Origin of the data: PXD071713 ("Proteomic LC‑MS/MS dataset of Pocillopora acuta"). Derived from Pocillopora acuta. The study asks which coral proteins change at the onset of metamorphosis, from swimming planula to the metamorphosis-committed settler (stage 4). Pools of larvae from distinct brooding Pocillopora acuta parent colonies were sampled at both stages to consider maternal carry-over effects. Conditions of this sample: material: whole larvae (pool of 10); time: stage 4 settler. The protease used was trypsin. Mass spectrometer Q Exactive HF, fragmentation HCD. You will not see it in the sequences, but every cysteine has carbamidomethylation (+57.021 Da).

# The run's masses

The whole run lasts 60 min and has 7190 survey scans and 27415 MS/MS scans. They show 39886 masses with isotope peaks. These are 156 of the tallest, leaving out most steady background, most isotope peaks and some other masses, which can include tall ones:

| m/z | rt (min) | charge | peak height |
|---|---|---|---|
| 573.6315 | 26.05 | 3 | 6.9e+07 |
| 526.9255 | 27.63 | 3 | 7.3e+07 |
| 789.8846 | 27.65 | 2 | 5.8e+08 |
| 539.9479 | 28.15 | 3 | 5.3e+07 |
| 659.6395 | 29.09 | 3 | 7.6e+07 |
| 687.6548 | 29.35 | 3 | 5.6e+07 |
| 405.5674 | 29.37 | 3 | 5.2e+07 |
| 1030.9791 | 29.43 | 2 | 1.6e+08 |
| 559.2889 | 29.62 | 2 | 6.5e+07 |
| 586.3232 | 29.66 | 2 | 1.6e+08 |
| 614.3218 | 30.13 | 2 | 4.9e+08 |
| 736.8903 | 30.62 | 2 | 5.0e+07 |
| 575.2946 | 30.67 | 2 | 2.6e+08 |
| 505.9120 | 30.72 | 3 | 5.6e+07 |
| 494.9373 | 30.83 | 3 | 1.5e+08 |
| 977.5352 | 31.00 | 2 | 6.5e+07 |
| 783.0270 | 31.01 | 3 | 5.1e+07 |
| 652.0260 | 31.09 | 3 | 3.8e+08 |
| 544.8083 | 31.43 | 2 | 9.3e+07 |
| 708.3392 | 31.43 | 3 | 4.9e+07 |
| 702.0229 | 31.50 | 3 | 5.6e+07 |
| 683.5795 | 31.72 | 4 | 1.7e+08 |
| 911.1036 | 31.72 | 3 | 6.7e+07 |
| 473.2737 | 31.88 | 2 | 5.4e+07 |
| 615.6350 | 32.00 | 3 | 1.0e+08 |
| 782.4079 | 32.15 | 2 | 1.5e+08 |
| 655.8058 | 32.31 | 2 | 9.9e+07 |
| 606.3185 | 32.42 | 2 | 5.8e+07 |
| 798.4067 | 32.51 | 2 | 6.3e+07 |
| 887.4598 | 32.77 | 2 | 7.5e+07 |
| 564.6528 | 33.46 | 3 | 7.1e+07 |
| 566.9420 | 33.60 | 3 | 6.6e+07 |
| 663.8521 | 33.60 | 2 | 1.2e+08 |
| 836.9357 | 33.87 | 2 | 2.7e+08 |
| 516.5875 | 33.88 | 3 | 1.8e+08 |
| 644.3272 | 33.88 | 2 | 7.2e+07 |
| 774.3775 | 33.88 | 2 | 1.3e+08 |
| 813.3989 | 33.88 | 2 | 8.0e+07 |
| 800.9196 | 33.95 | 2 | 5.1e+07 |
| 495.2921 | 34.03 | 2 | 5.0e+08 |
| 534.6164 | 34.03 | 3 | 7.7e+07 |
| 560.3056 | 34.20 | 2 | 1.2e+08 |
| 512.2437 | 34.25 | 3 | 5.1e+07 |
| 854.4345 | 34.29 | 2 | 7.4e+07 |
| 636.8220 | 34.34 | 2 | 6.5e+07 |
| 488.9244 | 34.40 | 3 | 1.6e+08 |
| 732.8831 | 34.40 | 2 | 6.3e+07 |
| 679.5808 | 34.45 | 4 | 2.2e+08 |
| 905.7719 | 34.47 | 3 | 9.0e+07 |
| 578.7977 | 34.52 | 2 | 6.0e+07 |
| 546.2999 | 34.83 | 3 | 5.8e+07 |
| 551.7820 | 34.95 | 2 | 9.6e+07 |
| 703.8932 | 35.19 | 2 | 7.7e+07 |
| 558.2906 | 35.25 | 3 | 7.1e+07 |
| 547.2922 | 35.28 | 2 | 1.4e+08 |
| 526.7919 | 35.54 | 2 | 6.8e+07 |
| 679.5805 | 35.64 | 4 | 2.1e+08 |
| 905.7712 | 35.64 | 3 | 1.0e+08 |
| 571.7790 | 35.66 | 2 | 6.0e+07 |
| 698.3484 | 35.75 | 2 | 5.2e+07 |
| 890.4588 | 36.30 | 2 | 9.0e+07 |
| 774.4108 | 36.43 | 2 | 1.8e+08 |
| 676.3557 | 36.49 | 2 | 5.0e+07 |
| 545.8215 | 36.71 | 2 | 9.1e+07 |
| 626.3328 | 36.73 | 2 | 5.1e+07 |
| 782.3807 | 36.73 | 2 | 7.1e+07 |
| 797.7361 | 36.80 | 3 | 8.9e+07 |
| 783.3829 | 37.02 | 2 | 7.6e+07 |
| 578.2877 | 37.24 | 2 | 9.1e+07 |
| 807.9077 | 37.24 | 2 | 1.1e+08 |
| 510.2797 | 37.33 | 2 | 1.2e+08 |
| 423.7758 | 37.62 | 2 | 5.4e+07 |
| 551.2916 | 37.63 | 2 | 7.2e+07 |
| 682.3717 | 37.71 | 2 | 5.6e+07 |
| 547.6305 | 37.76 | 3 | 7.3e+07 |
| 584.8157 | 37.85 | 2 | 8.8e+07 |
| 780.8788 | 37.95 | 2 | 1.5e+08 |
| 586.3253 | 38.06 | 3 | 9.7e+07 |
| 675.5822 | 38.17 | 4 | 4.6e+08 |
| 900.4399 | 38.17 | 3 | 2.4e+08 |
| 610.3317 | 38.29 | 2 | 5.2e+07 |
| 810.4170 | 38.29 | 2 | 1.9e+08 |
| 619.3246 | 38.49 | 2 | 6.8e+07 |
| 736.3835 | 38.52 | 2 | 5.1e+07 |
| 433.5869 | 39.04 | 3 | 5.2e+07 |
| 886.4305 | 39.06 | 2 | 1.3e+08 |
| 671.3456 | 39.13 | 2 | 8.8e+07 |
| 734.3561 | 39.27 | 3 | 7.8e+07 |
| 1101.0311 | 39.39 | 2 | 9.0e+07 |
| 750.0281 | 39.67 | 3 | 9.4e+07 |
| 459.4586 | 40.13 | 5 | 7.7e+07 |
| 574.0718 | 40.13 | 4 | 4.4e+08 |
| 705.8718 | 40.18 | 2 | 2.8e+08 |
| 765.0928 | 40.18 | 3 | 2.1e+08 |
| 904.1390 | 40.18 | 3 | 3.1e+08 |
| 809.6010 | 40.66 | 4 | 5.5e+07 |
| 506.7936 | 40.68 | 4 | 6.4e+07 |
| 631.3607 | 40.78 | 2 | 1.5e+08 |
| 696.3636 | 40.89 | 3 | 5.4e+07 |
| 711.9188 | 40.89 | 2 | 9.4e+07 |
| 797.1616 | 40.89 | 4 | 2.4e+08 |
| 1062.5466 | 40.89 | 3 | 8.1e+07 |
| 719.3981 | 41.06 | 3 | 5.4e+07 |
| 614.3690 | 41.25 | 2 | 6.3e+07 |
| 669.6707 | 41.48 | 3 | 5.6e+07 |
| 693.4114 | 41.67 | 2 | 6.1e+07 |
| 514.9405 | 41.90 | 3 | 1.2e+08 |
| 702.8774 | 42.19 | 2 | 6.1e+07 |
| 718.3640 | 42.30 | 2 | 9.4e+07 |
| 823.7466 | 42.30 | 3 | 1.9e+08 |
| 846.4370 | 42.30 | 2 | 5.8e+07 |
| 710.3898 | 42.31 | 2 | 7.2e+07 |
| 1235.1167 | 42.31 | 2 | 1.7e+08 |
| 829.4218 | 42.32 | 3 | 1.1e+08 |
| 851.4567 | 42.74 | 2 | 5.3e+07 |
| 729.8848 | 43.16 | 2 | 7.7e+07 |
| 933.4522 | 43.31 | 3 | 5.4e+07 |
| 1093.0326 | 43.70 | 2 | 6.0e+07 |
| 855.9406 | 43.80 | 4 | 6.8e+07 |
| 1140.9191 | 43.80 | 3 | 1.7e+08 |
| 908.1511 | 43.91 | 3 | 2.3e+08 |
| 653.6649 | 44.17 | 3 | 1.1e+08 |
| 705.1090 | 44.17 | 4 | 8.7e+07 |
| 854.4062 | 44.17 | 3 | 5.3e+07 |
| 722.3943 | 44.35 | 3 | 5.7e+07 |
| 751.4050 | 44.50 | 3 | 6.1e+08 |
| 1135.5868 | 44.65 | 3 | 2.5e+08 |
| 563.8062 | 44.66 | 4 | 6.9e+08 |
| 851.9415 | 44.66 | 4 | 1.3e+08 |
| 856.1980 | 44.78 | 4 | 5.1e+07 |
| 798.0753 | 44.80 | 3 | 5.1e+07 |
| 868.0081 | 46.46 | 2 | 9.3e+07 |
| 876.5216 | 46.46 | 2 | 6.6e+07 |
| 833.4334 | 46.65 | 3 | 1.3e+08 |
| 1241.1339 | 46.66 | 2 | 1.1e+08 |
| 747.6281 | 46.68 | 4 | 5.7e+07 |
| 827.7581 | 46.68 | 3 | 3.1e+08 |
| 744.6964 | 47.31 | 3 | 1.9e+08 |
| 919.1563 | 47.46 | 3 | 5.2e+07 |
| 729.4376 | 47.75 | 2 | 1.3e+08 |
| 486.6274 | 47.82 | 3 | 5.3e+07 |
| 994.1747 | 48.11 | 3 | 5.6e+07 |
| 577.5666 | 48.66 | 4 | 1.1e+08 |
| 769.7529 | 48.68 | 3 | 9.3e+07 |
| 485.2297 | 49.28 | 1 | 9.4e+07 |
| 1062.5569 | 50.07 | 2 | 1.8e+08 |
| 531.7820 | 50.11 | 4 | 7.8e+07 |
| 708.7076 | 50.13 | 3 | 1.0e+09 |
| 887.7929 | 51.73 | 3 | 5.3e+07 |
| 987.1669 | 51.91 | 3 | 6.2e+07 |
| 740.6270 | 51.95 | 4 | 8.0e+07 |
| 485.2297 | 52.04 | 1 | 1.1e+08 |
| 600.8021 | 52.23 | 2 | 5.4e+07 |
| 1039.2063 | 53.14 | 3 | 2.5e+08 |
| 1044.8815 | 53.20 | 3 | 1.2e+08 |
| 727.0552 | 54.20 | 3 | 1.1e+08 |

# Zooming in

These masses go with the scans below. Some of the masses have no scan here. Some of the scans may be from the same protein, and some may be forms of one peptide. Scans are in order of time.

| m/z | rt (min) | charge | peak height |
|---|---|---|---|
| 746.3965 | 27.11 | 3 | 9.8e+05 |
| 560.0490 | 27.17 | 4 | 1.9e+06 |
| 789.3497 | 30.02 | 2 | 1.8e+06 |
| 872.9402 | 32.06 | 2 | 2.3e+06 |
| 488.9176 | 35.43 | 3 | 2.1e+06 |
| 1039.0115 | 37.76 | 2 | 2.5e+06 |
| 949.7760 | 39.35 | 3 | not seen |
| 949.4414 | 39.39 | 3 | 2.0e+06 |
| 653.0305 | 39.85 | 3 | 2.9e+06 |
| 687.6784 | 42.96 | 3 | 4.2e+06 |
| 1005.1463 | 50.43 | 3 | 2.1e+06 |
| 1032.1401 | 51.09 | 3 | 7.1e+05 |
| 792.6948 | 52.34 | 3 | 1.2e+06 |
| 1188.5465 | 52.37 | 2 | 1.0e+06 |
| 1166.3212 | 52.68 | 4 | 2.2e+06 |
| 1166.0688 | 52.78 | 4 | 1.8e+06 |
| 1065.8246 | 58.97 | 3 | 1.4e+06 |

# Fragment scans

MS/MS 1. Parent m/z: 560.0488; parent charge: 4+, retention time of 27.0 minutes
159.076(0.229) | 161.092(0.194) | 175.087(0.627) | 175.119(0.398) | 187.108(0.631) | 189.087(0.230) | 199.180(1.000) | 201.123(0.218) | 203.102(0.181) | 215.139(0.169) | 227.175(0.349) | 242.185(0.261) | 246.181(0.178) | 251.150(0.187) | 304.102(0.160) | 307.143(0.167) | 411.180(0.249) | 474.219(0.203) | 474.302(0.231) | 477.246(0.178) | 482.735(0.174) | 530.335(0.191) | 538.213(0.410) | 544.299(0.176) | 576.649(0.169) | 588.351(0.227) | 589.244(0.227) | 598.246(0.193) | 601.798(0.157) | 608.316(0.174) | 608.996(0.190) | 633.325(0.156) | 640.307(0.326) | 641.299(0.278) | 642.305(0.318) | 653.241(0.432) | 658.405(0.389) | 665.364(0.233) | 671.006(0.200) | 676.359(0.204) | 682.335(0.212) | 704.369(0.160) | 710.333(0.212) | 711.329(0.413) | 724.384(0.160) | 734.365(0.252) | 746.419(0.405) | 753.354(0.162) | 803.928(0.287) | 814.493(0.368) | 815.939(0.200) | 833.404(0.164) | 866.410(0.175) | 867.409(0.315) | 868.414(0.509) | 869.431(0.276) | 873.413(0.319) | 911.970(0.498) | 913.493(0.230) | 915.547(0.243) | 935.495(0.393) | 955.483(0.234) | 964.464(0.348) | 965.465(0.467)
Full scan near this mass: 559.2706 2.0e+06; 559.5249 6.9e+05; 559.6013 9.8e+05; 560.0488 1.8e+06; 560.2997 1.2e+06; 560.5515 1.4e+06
Identified fragments: a2 = 199.180, b2 = 227.175, y4 = 530.335, y16(3+) = 608.316, y5 = 658.405, y18(3+) = 671.006, y13(2+) = 746.419, y14(2+) = 803.928, y7 = 814.493, y16(2+) = 911.970, y8 = 915.547, y17(2+) = 955.483
Potential peptides:
1. LLTSSEDYGKDLTGVQNLRK	good

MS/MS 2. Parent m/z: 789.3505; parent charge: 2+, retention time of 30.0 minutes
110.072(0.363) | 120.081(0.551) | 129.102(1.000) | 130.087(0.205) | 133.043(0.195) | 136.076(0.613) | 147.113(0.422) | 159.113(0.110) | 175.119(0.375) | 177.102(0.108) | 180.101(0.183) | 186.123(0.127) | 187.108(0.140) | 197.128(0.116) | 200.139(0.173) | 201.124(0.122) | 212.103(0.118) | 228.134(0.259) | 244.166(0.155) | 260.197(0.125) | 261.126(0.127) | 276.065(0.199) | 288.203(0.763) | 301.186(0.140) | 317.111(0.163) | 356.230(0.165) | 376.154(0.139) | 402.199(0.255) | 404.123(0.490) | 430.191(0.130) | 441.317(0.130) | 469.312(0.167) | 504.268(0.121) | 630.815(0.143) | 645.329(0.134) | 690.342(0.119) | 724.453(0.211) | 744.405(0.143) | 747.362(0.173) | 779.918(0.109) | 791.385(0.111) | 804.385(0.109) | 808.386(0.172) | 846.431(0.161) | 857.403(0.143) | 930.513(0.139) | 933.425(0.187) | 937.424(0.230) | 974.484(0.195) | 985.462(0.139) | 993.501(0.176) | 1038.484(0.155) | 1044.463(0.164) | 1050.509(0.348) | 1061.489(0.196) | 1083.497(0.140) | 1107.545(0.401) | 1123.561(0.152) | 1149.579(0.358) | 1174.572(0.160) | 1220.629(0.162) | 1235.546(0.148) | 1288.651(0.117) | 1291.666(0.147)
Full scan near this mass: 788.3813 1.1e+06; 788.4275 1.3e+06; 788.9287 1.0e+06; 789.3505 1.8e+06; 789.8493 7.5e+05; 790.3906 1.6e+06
Identified fragments: y1-18 = 129.102, y1-17 = 130.087, a1 = 133.043, y1 = 147.113, y2 = 260.197, b2 = 276.065, b3 = 404.123, y4 = 504.268, y5 = 690.342, y6 = 804.385, y7 = 933.425, y8-17 = 1044.463, y8 = 1061.489, y9 = 1174.572
Potential peptides:
1. CDQLQENWDELK	firm
Probably mixed in: KGVAINFVTNEDIR (2+, m/z 788.43): y1 = 175.119, b2 = 186.123, y2 = 288.203, b4 = 356.230, b5 = 469.312, y6 = 747.362, y7 = 846.431, y8 = 993.501, y9 = 1107.545, y10 = 1220.629, b12 = 1288.651, y11 = 1291.666

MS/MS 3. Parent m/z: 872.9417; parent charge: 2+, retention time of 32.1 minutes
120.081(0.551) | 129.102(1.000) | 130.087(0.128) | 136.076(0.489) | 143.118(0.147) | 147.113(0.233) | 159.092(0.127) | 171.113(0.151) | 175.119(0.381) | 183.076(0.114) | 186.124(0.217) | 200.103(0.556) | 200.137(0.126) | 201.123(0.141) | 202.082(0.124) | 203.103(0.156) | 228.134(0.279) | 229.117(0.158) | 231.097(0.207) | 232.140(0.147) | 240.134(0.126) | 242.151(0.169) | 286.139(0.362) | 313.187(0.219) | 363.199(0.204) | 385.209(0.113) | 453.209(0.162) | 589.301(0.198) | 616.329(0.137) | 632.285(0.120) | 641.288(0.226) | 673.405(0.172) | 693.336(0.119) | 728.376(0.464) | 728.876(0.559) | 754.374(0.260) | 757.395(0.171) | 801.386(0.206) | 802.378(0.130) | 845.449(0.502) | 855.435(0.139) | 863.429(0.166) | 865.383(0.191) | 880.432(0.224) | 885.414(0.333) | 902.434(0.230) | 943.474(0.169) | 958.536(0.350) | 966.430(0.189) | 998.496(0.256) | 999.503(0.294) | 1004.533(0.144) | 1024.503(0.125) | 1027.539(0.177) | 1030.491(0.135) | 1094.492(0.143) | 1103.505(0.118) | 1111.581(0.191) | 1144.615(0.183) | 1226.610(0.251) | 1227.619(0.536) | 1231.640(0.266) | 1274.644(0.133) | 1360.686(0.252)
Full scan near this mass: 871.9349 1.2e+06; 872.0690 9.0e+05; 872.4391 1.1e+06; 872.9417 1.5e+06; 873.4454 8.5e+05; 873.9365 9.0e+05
Identified fragments: immonium W = 159.092, y1 = 175.119, b3 = 286.139, b4 = 385.209, y11(2+) = 616.329, y6 = 673.405, y8 = 845.449, y9 = 958.536, y10 = 1144.615, y11 = 1231.640, y12 = 1360.686
Potential peptides:
1. ADVVESWIGDKEGIAR	good

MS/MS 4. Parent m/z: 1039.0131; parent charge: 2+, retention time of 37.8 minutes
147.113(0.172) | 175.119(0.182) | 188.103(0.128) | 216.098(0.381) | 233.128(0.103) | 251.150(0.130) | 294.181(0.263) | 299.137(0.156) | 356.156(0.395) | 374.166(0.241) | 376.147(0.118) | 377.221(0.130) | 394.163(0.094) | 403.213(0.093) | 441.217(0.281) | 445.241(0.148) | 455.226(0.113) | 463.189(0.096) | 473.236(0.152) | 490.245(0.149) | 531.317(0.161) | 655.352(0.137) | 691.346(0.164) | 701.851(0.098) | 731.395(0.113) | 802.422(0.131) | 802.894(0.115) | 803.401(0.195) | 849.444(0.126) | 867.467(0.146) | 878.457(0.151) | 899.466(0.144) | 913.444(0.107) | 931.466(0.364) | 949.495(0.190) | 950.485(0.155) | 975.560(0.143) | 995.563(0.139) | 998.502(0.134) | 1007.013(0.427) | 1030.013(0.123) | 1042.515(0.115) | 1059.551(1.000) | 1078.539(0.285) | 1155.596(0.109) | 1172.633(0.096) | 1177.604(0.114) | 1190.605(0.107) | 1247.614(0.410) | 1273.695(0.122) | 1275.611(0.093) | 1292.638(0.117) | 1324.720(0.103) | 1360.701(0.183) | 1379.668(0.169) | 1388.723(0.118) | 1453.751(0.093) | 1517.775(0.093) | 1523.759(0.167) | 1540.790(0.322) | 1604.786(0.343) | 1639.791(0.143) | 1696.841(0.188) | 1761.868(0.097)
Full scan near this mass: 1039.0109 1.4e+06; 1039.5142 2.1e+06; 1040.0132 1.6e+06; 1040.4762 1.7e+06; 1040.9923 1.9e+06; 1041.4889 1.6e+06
Identified fragments: y1 = 147.113, a2 = 188.103, b2 = 216.098, y2 = 294.181, b3-18 = 299.137, b4-18 = 356.156, b4 = 374.166, y3-64 = 377.221, y3 = 441.217, a5 = 445.241, b5-18 = 455.226, b5 = 473.236, y5 = 655.352, y6 = 802.422, y13(2+) = 802.894, y13(2+) M+1 = 803.401, y7-64 = 867.467, y7-18 = 913.444, y7 = 931.466, precursor-64(2+) = 1007.013, precursor-18(2+) = 1030.013, y8-17 = 1042.515, y8 = 1059.551, y9-17 = 1155.596, y9 = 1172.633, a12 = 1247.614, y10 = 1273.695, b12 = 1275.611, y11-64 = 1324.720, y11 = 1388.723, y12-64 = 1453.751, y12 = 1517.775, y13-64 = 1540.790, y13 = 1604.786
Potential peptides:
1. NTTGVSEDTLKEFTIM[Oxidation]FK	firm

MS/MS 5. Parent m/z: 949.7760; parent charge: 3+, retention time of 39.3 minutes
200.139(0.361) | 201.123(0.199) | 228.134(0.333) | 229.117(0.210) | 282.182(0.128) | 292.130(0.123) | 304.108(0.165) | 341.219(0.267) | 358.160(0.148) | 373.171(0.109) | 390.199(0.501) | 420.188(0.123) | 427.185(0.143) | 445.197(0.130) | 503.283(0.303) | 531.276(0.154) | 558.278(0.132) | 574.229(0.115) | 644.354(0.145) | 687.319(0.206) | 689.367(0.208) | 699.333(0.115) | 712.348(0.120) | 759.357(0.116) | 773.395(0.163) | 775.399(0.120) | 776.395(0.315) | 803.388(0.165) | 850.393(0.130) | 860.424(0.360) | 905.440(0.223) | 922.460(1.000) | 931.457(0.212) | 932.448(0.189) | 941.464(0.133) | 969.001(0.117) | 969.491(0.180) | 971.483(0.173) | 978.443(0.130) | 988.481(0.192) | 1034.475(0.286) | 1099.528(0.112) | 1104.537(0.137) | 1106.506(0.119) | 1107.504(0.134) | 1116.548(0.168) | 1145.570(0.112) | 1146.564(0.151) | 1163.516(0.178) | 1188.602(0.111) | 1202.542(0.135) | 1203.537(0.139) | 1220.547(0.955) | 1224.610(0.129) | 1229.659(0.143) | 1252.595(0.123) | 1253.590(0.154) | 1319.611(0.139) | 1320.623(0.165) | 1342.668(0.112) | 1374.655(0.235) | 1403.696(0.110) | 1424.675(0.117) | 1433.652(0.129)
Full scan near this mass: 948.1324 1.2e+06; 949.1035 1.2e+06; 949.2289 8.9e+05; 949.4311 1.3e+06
Identified fragments: internal IN-28 = 200.139, a2 = 201.123, internal IN = 228.134, b2 = 229.117, internal YQ = 292.130, b3 = 358.160, y3-17 = 373.171, y3 = 390.199, internal YQQ = 420.188, b4-18 = 427.185, b4 = 445.197, y4 = 503.283, b5 = 558.278, b6 = 687.319, y5 = 689.367, y6-17 = 759.357, y6 = 776.395, b7 = 850.393, y7 = 905.440, b8 = 978.443, y8 = 1034.475, b9 = 1106.506, b9 M+1 = 1107.504, y9 = 1163.516, y10-18 = 1202.542, y10-17 = 1203.537, y10 = 1220.547, b10 = 1253.590, y11 = 1319.611, y11 M+1 = 1320.623, y12 = 1433.652
Potential peptides:
1. LDESLEYQQFSANVGEEESWINEK via the M+3 peak	firm

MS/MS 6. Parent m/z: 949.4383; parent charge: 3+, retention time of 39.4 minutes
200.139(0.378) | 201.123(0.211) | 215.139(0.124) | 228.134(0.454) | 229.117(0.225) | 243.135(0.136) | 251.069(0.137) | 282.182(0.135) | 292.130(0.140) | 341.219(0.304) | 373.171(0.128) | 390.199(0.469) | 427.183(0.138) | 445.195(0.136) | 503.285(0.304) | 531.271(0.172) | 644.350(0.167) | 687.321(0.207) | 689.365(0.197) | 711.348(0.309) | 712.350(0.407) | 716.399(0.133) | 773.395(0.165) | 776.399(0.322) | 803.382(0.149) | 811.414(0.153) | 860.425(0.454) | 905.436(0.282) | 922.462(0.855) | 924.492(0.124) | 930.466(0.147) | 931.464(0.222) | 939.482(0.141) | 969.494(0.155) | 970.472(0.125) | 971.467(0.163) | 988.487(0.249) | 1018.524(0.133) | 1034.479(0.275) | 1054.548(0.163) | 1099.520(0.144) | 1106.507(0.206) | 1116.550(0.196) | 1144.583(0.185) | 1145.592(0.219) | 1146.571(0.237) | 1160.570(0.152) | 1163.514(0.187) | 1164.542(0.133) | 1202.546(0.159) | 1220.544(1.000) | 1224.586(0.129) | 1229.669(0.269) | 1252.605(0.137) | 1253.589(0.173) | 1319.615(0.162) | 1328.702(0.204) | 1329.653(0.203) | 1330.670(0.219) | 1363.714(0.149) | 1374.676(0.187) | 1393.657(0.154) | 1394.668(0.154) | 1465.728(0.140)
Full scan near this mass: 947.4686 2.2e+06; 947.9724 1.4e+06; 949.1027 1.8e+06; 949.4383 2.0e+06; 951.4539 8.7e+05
Identified fragments: a2 = 201.123, b2 = 229.117, y4-18(2+) = 243.135, y3-17 = 373.171, y3 = 390.199, b4-18 = 427.183, b4 = 445.195, y4 = 503.285, b6 = 687.321, y5 = 689.365, y6 = 776.399, y7 = 905.436, y8 = 1034.479, b9 = 1106.507, y9 = 1163.514, y10-18 = 1202.546, y10 = 1220.544, b10 = 1253.589, y11 = 1319.615
Potential peptides:
1. LDESLEYQQFSANVGEEESWINEK via the M+2 peak	good

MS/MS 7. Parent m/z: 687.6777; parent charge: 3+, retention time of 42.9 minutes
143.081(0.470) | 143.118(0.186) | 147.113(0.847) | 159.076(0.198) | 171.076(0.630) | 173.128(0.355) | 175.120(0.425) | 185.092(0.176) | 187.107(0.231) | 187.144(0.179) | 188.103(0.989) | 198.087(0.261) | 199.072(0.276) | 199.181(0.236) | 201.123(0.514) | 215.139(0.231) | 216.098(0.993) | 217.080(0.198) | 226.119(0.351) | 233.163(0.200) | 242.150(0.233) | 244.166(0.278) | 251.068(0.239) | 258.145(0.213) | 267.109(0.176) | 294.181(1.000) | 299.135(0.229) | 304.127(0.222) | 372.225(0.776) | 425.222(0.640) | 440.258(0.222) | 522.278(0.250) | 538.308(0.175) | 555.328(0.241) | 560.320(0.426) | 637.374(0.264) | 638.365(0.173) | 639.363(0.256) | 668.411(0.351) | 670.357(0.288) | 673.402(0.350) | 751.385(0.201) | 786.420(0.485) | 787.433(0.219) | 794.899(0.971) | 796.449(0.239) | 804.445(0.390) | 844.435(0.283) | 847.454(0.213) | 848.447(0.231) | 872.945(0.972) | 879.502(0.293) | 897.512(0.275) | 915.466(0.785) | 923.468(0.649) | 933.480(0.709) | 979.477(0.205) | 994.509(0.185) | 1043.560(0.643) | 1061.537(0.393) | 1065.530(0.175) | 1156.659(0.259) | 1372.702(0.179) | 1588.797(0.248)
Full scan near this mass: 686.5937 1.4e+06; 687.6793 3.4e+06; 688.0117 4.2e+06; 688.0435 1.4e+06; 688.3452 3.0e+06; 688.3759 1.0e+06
Against scan 4, the neutral mass is about 16.00 Da lighter. The peaks in common include scan 4's b2, y1 and y2. Shifted by that mass: scan 4's y3 to 425.222, y6 to 786.420, y7 to 915.466, y8 to 1043.560, y13 to 1588.797.
Identified fragments: y1 = 147.113, internal TG = 159.076, internal VS = 187.107, internal TL-28 = 187.144, a2 = 188.103, b2-18 = 198.087, b2-17 = 199.072, internal TL = 215.139, b2 = 216.098, internal SE = 217.080, internal KE = 258.145, y2 = 294.181, b3-18 = 299.135, y3 = 425.222, y8(2+) = 522.278, y4 = 538.308, y12(2+) = 751.385, y6 = 786.420, y13(2+) = 794.899, y14(2+) = 844.435, y15(2+) = 872.945, y7 = 915.466, y16(2+) = 923.468, y8 = 1043.560, y13 = 1588.797
Potential peptides:
1. NTTGVSEDTLKEFTIMFK	firm

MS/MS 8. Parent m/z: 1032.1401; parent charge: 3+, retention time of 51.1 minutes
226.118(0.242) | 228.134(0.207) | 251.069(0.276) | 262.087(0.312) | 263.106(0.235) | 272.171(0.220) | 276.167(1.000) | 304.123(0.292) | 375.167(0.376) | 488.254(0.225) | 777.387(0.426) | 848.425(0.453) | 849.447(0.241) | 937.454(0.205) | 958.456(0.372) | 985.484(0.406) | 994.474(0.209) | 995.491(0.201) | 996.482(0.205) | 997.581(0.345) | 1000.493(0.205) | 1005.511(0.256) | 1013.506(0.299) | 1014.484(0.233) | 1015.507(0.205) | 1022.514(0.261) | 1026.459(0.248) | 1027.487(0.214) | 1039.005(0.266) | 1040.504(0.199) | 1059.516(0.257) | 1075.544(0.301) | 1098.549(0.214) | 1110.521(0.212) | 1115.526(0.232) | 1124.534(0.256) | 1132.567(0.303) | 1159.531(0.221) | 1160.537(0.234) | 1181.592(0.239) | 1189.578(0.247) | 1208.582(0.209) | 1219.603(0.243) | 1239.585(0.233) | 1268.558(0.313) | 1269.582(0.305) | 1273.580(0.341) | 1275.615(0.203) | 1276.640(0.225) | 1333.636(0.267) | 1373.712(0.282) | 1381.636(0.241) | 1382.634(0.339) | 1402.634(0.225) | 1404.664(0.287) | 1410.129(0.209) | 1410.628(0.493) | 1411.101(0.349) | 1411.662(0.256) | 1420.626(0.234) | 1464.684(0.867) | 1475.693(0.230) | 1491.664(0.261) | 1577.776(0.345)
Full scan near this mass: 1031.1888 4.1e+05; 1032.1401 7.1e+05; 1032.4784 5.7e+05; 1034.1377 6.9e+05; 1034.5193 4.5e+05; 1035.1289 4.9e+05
Identified fragments: y2 = 276.167, y6 = 777.387, y7 = 848.425, y8 = 985.484, precursor-17(3+) = 1026.459, y9-17 = 1115.526, y9 = 1132.567, b20(2+) = 1159.531, y10 = 1219.603, y11 = 1333.636, y12 = 1404.664, b24(2+) = 1410.129, b24(2+) M+1 = 1410.628, b11 = 1420.626, y13 = 1475.693, b12 = 1491.664
Potential peptides:
1. [Gln->pyro-Glu]-QEYNDNLRQEFAQAANSFHAWLSDTR	good

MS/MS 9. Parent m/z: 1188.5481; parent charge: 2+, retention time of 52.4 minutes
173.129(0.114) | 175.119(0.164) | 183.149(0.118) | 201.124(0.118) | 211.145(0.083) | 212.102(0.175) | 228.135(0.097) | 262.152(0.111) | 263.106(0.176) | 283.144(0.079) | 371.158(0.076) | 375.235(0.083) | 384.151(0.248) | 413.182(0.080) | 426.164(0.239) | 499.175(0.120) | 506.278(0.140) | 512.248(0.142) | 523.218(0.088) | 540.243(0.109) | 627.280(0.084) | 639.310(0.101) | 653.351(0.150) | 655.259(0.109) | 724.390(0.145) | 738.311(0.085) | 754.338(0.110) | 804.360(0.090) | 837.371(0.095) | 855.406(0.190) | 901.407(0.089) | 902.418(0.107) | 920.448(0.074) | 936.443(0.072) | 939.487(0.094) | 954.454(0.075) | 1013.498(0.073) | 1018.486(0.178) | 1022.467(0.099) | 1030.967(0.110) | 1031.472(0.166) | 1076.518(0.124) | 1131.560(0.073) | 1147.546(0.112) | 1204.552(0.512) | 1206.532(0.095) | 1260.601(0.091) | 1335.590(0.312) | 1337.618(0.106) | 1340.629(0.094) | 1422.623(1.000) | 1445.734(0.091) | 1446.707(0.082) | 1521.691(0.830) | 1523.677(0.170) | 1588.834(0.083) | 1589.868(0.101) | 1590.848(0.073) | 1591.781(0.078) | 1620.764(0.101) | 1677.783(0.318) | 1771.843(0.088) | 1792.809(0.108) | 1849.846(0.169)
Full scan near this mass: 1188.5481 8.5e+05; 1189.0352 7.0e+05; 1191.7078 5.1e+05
Identified fragments: a2 = 173.129, y1 = 175.119, b2 = 201.124, internal PN = 212.102, y2 = 262.152, y3 = 375.235, internal DPNG = 384.151, y4 = 506.278, internal PNGDGV = 540.243, y5 = 653.351, b8-18 = 738.311, b9-18 = 837.371, b10-18 = 936.443, b10 = 954.454, y8 = 1018.486, y19(2+) = 1030.967, y19(2+) M+1 = 1031.472, y10 = 1204.552, y11 = 1335.590, y12 = 1422.623, y13 = 1521.691, y14 = 1620.764, y15 = 1677.783, y16 = 1792.809, y17 = 1849.846
Potential peptides:
1. TVDPNGDGVVSMGEYMAFMISR	good

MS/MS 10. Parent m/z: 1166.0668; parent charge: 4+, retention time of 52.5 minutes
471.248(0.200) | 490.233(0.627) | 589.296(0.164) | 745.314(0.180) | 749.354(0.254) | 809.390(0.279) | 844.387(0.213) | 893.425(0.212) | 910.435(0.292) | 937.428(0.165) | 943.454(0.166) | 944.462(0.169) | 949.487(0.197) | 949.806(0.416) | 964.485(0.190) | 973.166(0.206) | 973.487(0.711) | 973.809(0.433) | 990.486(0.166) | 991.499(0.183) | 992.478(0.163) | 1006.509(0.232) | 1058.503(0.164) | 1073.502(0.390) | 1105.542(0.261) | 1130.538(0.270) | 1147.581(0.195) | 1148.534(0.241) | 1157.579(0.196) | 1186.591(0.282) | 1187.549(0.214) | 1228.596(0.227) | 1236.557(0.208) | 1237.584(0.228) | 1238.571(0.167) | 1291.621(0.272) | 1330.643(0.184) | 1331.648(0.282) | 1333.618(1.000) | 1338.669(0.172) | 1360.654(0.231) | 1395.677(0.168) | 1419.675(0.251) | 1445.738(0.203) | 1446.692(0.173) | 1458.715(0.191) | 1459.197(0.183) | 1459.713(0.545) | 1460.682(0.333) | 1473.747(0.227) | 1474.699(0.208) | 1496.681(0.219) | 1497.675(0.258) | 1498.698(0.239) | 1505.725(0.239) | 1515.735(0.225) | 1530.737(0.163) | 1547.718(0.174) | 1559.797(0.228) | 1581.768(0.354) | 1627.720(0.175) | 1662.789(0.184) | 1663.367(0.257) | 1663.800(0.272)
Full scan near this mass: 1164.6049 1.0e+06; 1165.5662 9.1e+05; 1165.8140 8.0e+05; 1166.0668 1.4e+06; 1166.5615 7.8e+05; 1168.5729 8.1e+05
Identified fragments: b4 = 471.248, y6 = 749.354, y16-18(2+) = 964.485, y16(2+) = 973.487, y8 = 990.486, y18-18(2+) = 1058.503, y9 = 1105.542, b21-18(2+) = 1186.591, y10 = 1291.621, b13-18 = 1395.677, y11 = 1419.675, y12-17 = 1530.737, y12 = 1547.718
Potential peptides:
1. ILEDLGAQMEEALILDNKYTEHSTVDLAQQWDQLDQLAM[Oxidation]R via the M+1 peak	tentative
2. ILEDLGAQMEEALILDN[Deamidated]KYTEHSTVDLAQQWDQLDQLAM[Oxidation]R	speculative

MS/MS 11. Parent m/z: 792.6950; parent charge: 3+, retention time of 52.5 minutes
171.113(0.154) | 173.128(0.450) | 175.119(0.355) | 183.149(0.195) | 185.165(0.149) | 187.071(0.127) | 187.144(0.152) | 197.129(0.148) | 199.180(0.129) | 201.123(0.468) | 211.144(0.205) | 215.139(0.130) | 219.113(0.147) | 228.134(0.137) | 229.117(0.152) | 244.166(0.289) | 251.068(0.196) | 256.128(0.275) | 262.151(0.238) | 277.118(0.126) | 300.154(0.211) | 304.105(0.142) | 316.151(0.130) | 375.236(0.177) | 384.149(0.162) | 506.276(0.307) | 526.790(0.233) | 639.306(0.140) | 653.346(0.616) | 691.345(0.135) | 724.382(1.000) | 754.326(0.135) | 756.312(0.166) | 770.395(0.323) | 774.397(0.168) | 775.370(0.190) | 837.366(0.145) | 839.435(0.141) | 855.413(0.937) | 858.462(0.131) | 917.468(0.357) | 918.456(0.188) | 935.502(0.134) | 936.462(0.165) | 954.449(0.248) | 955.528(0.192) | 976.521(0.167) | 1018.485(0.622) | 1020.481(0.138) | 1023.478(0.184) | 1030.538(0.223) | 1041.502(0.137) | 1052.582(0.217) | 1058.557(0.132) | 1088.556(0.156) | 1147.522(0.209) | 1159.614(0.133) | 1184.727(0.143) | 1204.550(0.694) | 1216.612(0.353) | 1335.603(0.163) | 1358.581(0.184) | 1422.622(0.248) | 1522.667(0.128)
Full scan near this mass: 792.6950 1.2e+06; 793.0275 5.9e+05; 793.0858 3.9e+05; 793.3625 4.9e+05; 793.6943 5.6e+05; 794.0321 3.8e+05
The same neutral mass as scan 9, in a different charge state and at about the same time. The peaks in common include that scan's y2, y3, y4, y5, y8, y10, y11 and y12.
Identified fragments: a2 = 173.128, y1 = 175.119, internal GE = 187.071, b2 = 201.123, internal AF = 219.113, y2 = 262.151, b3 = 316.151, y3 = 375.236, internal DPNG = 384.149, y4 = 506.276, y5 = 653.346, y6 = 724.382, b8 = 756.312, b9-18 = 837.366, y7 = 855.413, b10 = 954.449, y8 = 1018.485, b11-18 = 1023.478, y9 = 1147.522, y10 = 1204.550, y11 = 1335.603, b14 = 1358.581, y12 = 1422.622
Potential peptides:
1. TVDPNGDGVVSMGEYMAFMISR	firm

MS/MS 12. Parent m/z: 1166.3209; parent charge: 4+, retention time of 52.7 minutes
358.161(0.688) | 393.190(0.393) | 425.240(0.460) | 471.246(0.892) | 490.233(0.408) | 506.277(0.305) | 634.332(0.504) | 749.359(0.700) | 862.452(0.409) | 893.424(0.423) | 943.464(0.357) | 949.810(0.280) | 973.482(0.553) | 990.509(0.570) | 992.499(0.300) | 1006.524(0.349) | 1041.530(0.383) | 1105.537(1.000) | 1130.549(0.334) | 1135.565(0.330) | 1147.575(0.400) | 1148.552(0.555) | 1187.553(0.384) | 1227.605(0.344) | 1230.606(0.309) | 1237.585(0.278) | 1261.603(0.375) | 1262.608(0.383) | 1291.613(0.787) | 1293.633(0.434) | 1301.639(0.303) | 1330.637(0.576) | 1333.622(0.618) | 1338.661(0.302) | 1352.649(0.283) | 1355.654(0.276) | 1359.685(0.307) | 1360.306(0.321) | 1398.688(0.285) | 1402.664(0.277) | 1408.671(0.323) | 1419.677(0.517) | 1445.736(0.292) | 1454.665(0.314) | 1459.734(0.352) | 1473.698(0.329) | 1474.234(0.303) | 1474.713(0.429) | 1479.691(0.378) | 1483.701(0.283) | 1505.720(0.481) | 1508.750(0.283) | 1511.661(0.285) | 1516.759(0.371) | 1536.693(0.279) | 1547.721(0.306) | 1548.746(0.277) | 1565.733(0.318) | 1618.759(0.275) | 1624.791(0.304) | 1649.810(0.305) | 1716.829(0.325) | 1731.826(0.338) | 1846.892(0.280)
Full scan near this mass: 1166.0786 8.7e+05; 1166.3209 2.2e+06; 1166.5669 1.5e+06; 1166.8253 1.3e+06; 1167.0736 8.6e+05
Identified fragments: internal LED = 358.161, y3 = 393.190, b4 = 471.246, y4 = 506.277, y5 = 634.332, y6 = 749.359, y7 = 862.452, y16(2+) = 973.482, y8 = 990.509, y9-64 = 1041.530, y9 = 1105.537, y31(3+) = 1230.606, y10 = 1291.613, b25-18(2+) = 1398.688, y11-17 = 1402.664, y11 = 1419.677, b14-18 = 1508.750, y12 = 1547.721, b28-17(2+) = 1548.746, y13 = 1618.759, y14 = 1731.826, y15 = 1846.892
Potential peptides:
1. ILEDLGAQMEEALILDNKYTEHSTVDLAQQWDQLDQLAM[Oxidation]R via the M+2 peak	tentative
2. ILEDLGAQMEEALILDN[Deamidated]KYTEHSTVDLAQQWDQLDQLAM[Oxidation]R via the M+1 peak	speculative

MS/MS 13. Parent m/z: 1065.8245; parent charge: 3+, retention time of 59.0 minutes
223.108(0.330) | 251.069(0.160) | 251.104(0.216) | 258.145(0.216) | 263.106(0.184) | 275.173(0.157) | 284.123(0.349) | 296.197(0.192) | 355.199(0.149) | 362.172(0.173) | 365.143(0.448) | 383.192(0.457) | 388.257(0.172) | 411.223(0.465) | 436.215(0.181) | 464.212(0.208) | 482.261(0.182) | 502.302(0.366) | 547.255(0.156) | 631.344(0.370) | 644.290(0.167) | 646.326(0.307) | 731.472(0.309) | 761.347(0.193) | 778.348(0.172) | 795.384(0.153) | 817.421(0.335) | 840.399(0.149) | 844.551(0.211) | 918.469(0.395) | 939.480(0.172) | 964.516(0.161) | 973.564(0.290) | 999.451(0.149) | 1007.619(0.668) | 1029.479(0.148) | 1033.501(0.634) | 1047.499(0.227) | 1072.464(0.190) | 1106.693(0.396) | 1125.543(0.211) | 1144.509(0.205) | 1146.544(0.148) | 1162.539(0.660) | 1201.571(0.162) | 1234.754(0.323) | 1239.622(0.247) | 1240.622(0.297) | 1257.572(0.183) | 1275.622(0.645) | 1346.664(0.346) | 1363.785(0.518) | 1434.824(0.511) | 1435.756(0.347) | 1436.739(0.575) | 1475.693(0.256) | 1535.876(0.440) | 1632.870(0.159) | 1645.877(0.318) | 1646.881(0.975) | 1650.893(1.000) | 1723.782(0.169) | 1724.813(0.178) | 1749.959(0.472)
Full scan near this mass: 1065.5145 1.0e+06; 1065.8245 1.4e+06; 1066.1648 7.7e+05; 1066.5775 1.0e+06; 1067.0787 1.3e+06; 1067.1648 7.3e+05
Identified fragments: a2 = 223.108, b2 = 251.104, y2-17 = 258.145, y2 = 275.173, internal PYT = 362.172, b3 = 365.143, y3 = 388.257, b4 = 464.212, y4 = 502.302, y5 = 631.344, b6-18 = 646.326, b7-17 = 761.347, y6 = 817.421, y7 = 918.469, y8 = 1033.501, y9-18 = 1144.509, y9 = 1162.539, y20-18(2+) = 1257.572, y10 = 1275.622, y11 = 1346.664, y12 = 1475.693, y14 = 1723.782
Potential peptides:
1. SYNVSINPYTWFTM[Oxidation]EALEDTWENLQK	firm

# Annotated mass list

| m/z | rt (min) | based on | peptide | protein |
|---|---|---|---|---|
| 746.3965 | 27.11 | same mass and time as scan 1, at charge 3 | LLTSSEDYGKDLTGVQNLRK | Spectrin alpha chain (A0AAU9XBG0) |
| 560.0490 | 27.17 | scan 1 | LLTSSEDYGKDLTGVQNLRK | Spectrin alpha chain (A0AAU9XBG0) |
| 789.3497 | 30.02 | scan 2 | CDQLQENWDELK | Spectrin alpha chain (A0AAU9XBG0) |
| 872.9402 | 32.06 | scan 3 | ADVVESWIGDKEGIAR | Spectrin alpha chain (A0AAU9XBG0) |
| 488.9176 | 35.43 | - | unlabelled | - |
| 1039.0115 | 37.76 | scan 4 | NTTGVSEDTLKEFTIM[Oxidation]FK | Spectrin alpha chain (A0AAU9XBG0) |
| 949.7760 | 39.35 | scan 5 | LDESLEYQQFSANVGEEESWINEK via the M+3 peak | Spectrin alpha chain (A0AAU9XBG0) |
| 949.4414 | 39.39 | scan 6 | LDESLEYQQFSANVGEEESWINEK via the M+2 peak | Spectrin alpha chain (A0AAU9XBG0) |
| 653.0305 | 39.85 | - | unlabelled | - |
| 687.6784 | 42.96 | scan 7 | NTTGVSEDTLKEFTIMFK | Spectrin alpha chain (A0AAU9XBG0) |
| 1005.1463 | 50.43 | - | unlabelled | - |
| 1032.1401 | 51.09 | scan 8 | [Gln->pyro-Glu]-QEYNDNLRQEFAQAANSFHAWLSDTR | Spectrin alpha chain (A0AAU9XBG0) |
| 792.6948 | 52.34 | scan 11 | TVDPNGDGVVSMGEYMAFMISR | Spectrin alpha chain (A0AAU9XBG0) |
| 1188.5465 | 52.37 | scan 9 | TVDPNGDGVVSMGEYMAFMISR | Spectrin alpha chain (A0AAU9XBG0) |
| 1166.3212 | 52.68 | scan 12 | ILEDLGAQMEEALILDNKYTEHSTVDLAQQWDQLDQLAM[Oxidation]R via the M+2 peak (uncertain) | Spectrin alpha chain (A0AAU9XBG0) |
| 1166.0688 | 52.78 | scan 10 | ILEDLGAQMEEALILDNKYTEHSTVDLAQQWDQLDQLAM[Oxidation]R via the M+1 peak (only a guess) | Spectrin alpha chain (A0AAU9XBG0), if the peptide is right |
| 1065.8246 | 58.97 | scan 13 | SYNVSINPYTWFTM[Oxidation]EALEDTWENLQK | Spectrin alpha chain (A0AAU9XBG0) |

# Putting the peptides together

- Scans 1, 2, 3, 4, 5, 6, 7, 8, 9, 11, 12 and 13: 9 peptides of Spectrin alpha chain (PMEA_00020439, A0AAU9XBG0, Pocillopora meandrina). These scans cover residues 1732-1751, 1792-1803, 1813-1836, 1932-1947, 2106-2131, 2147-2172, 2205-2244, 2257-2274 and 2318-2339 of its 2415 residues. Scan 10 may belong here too.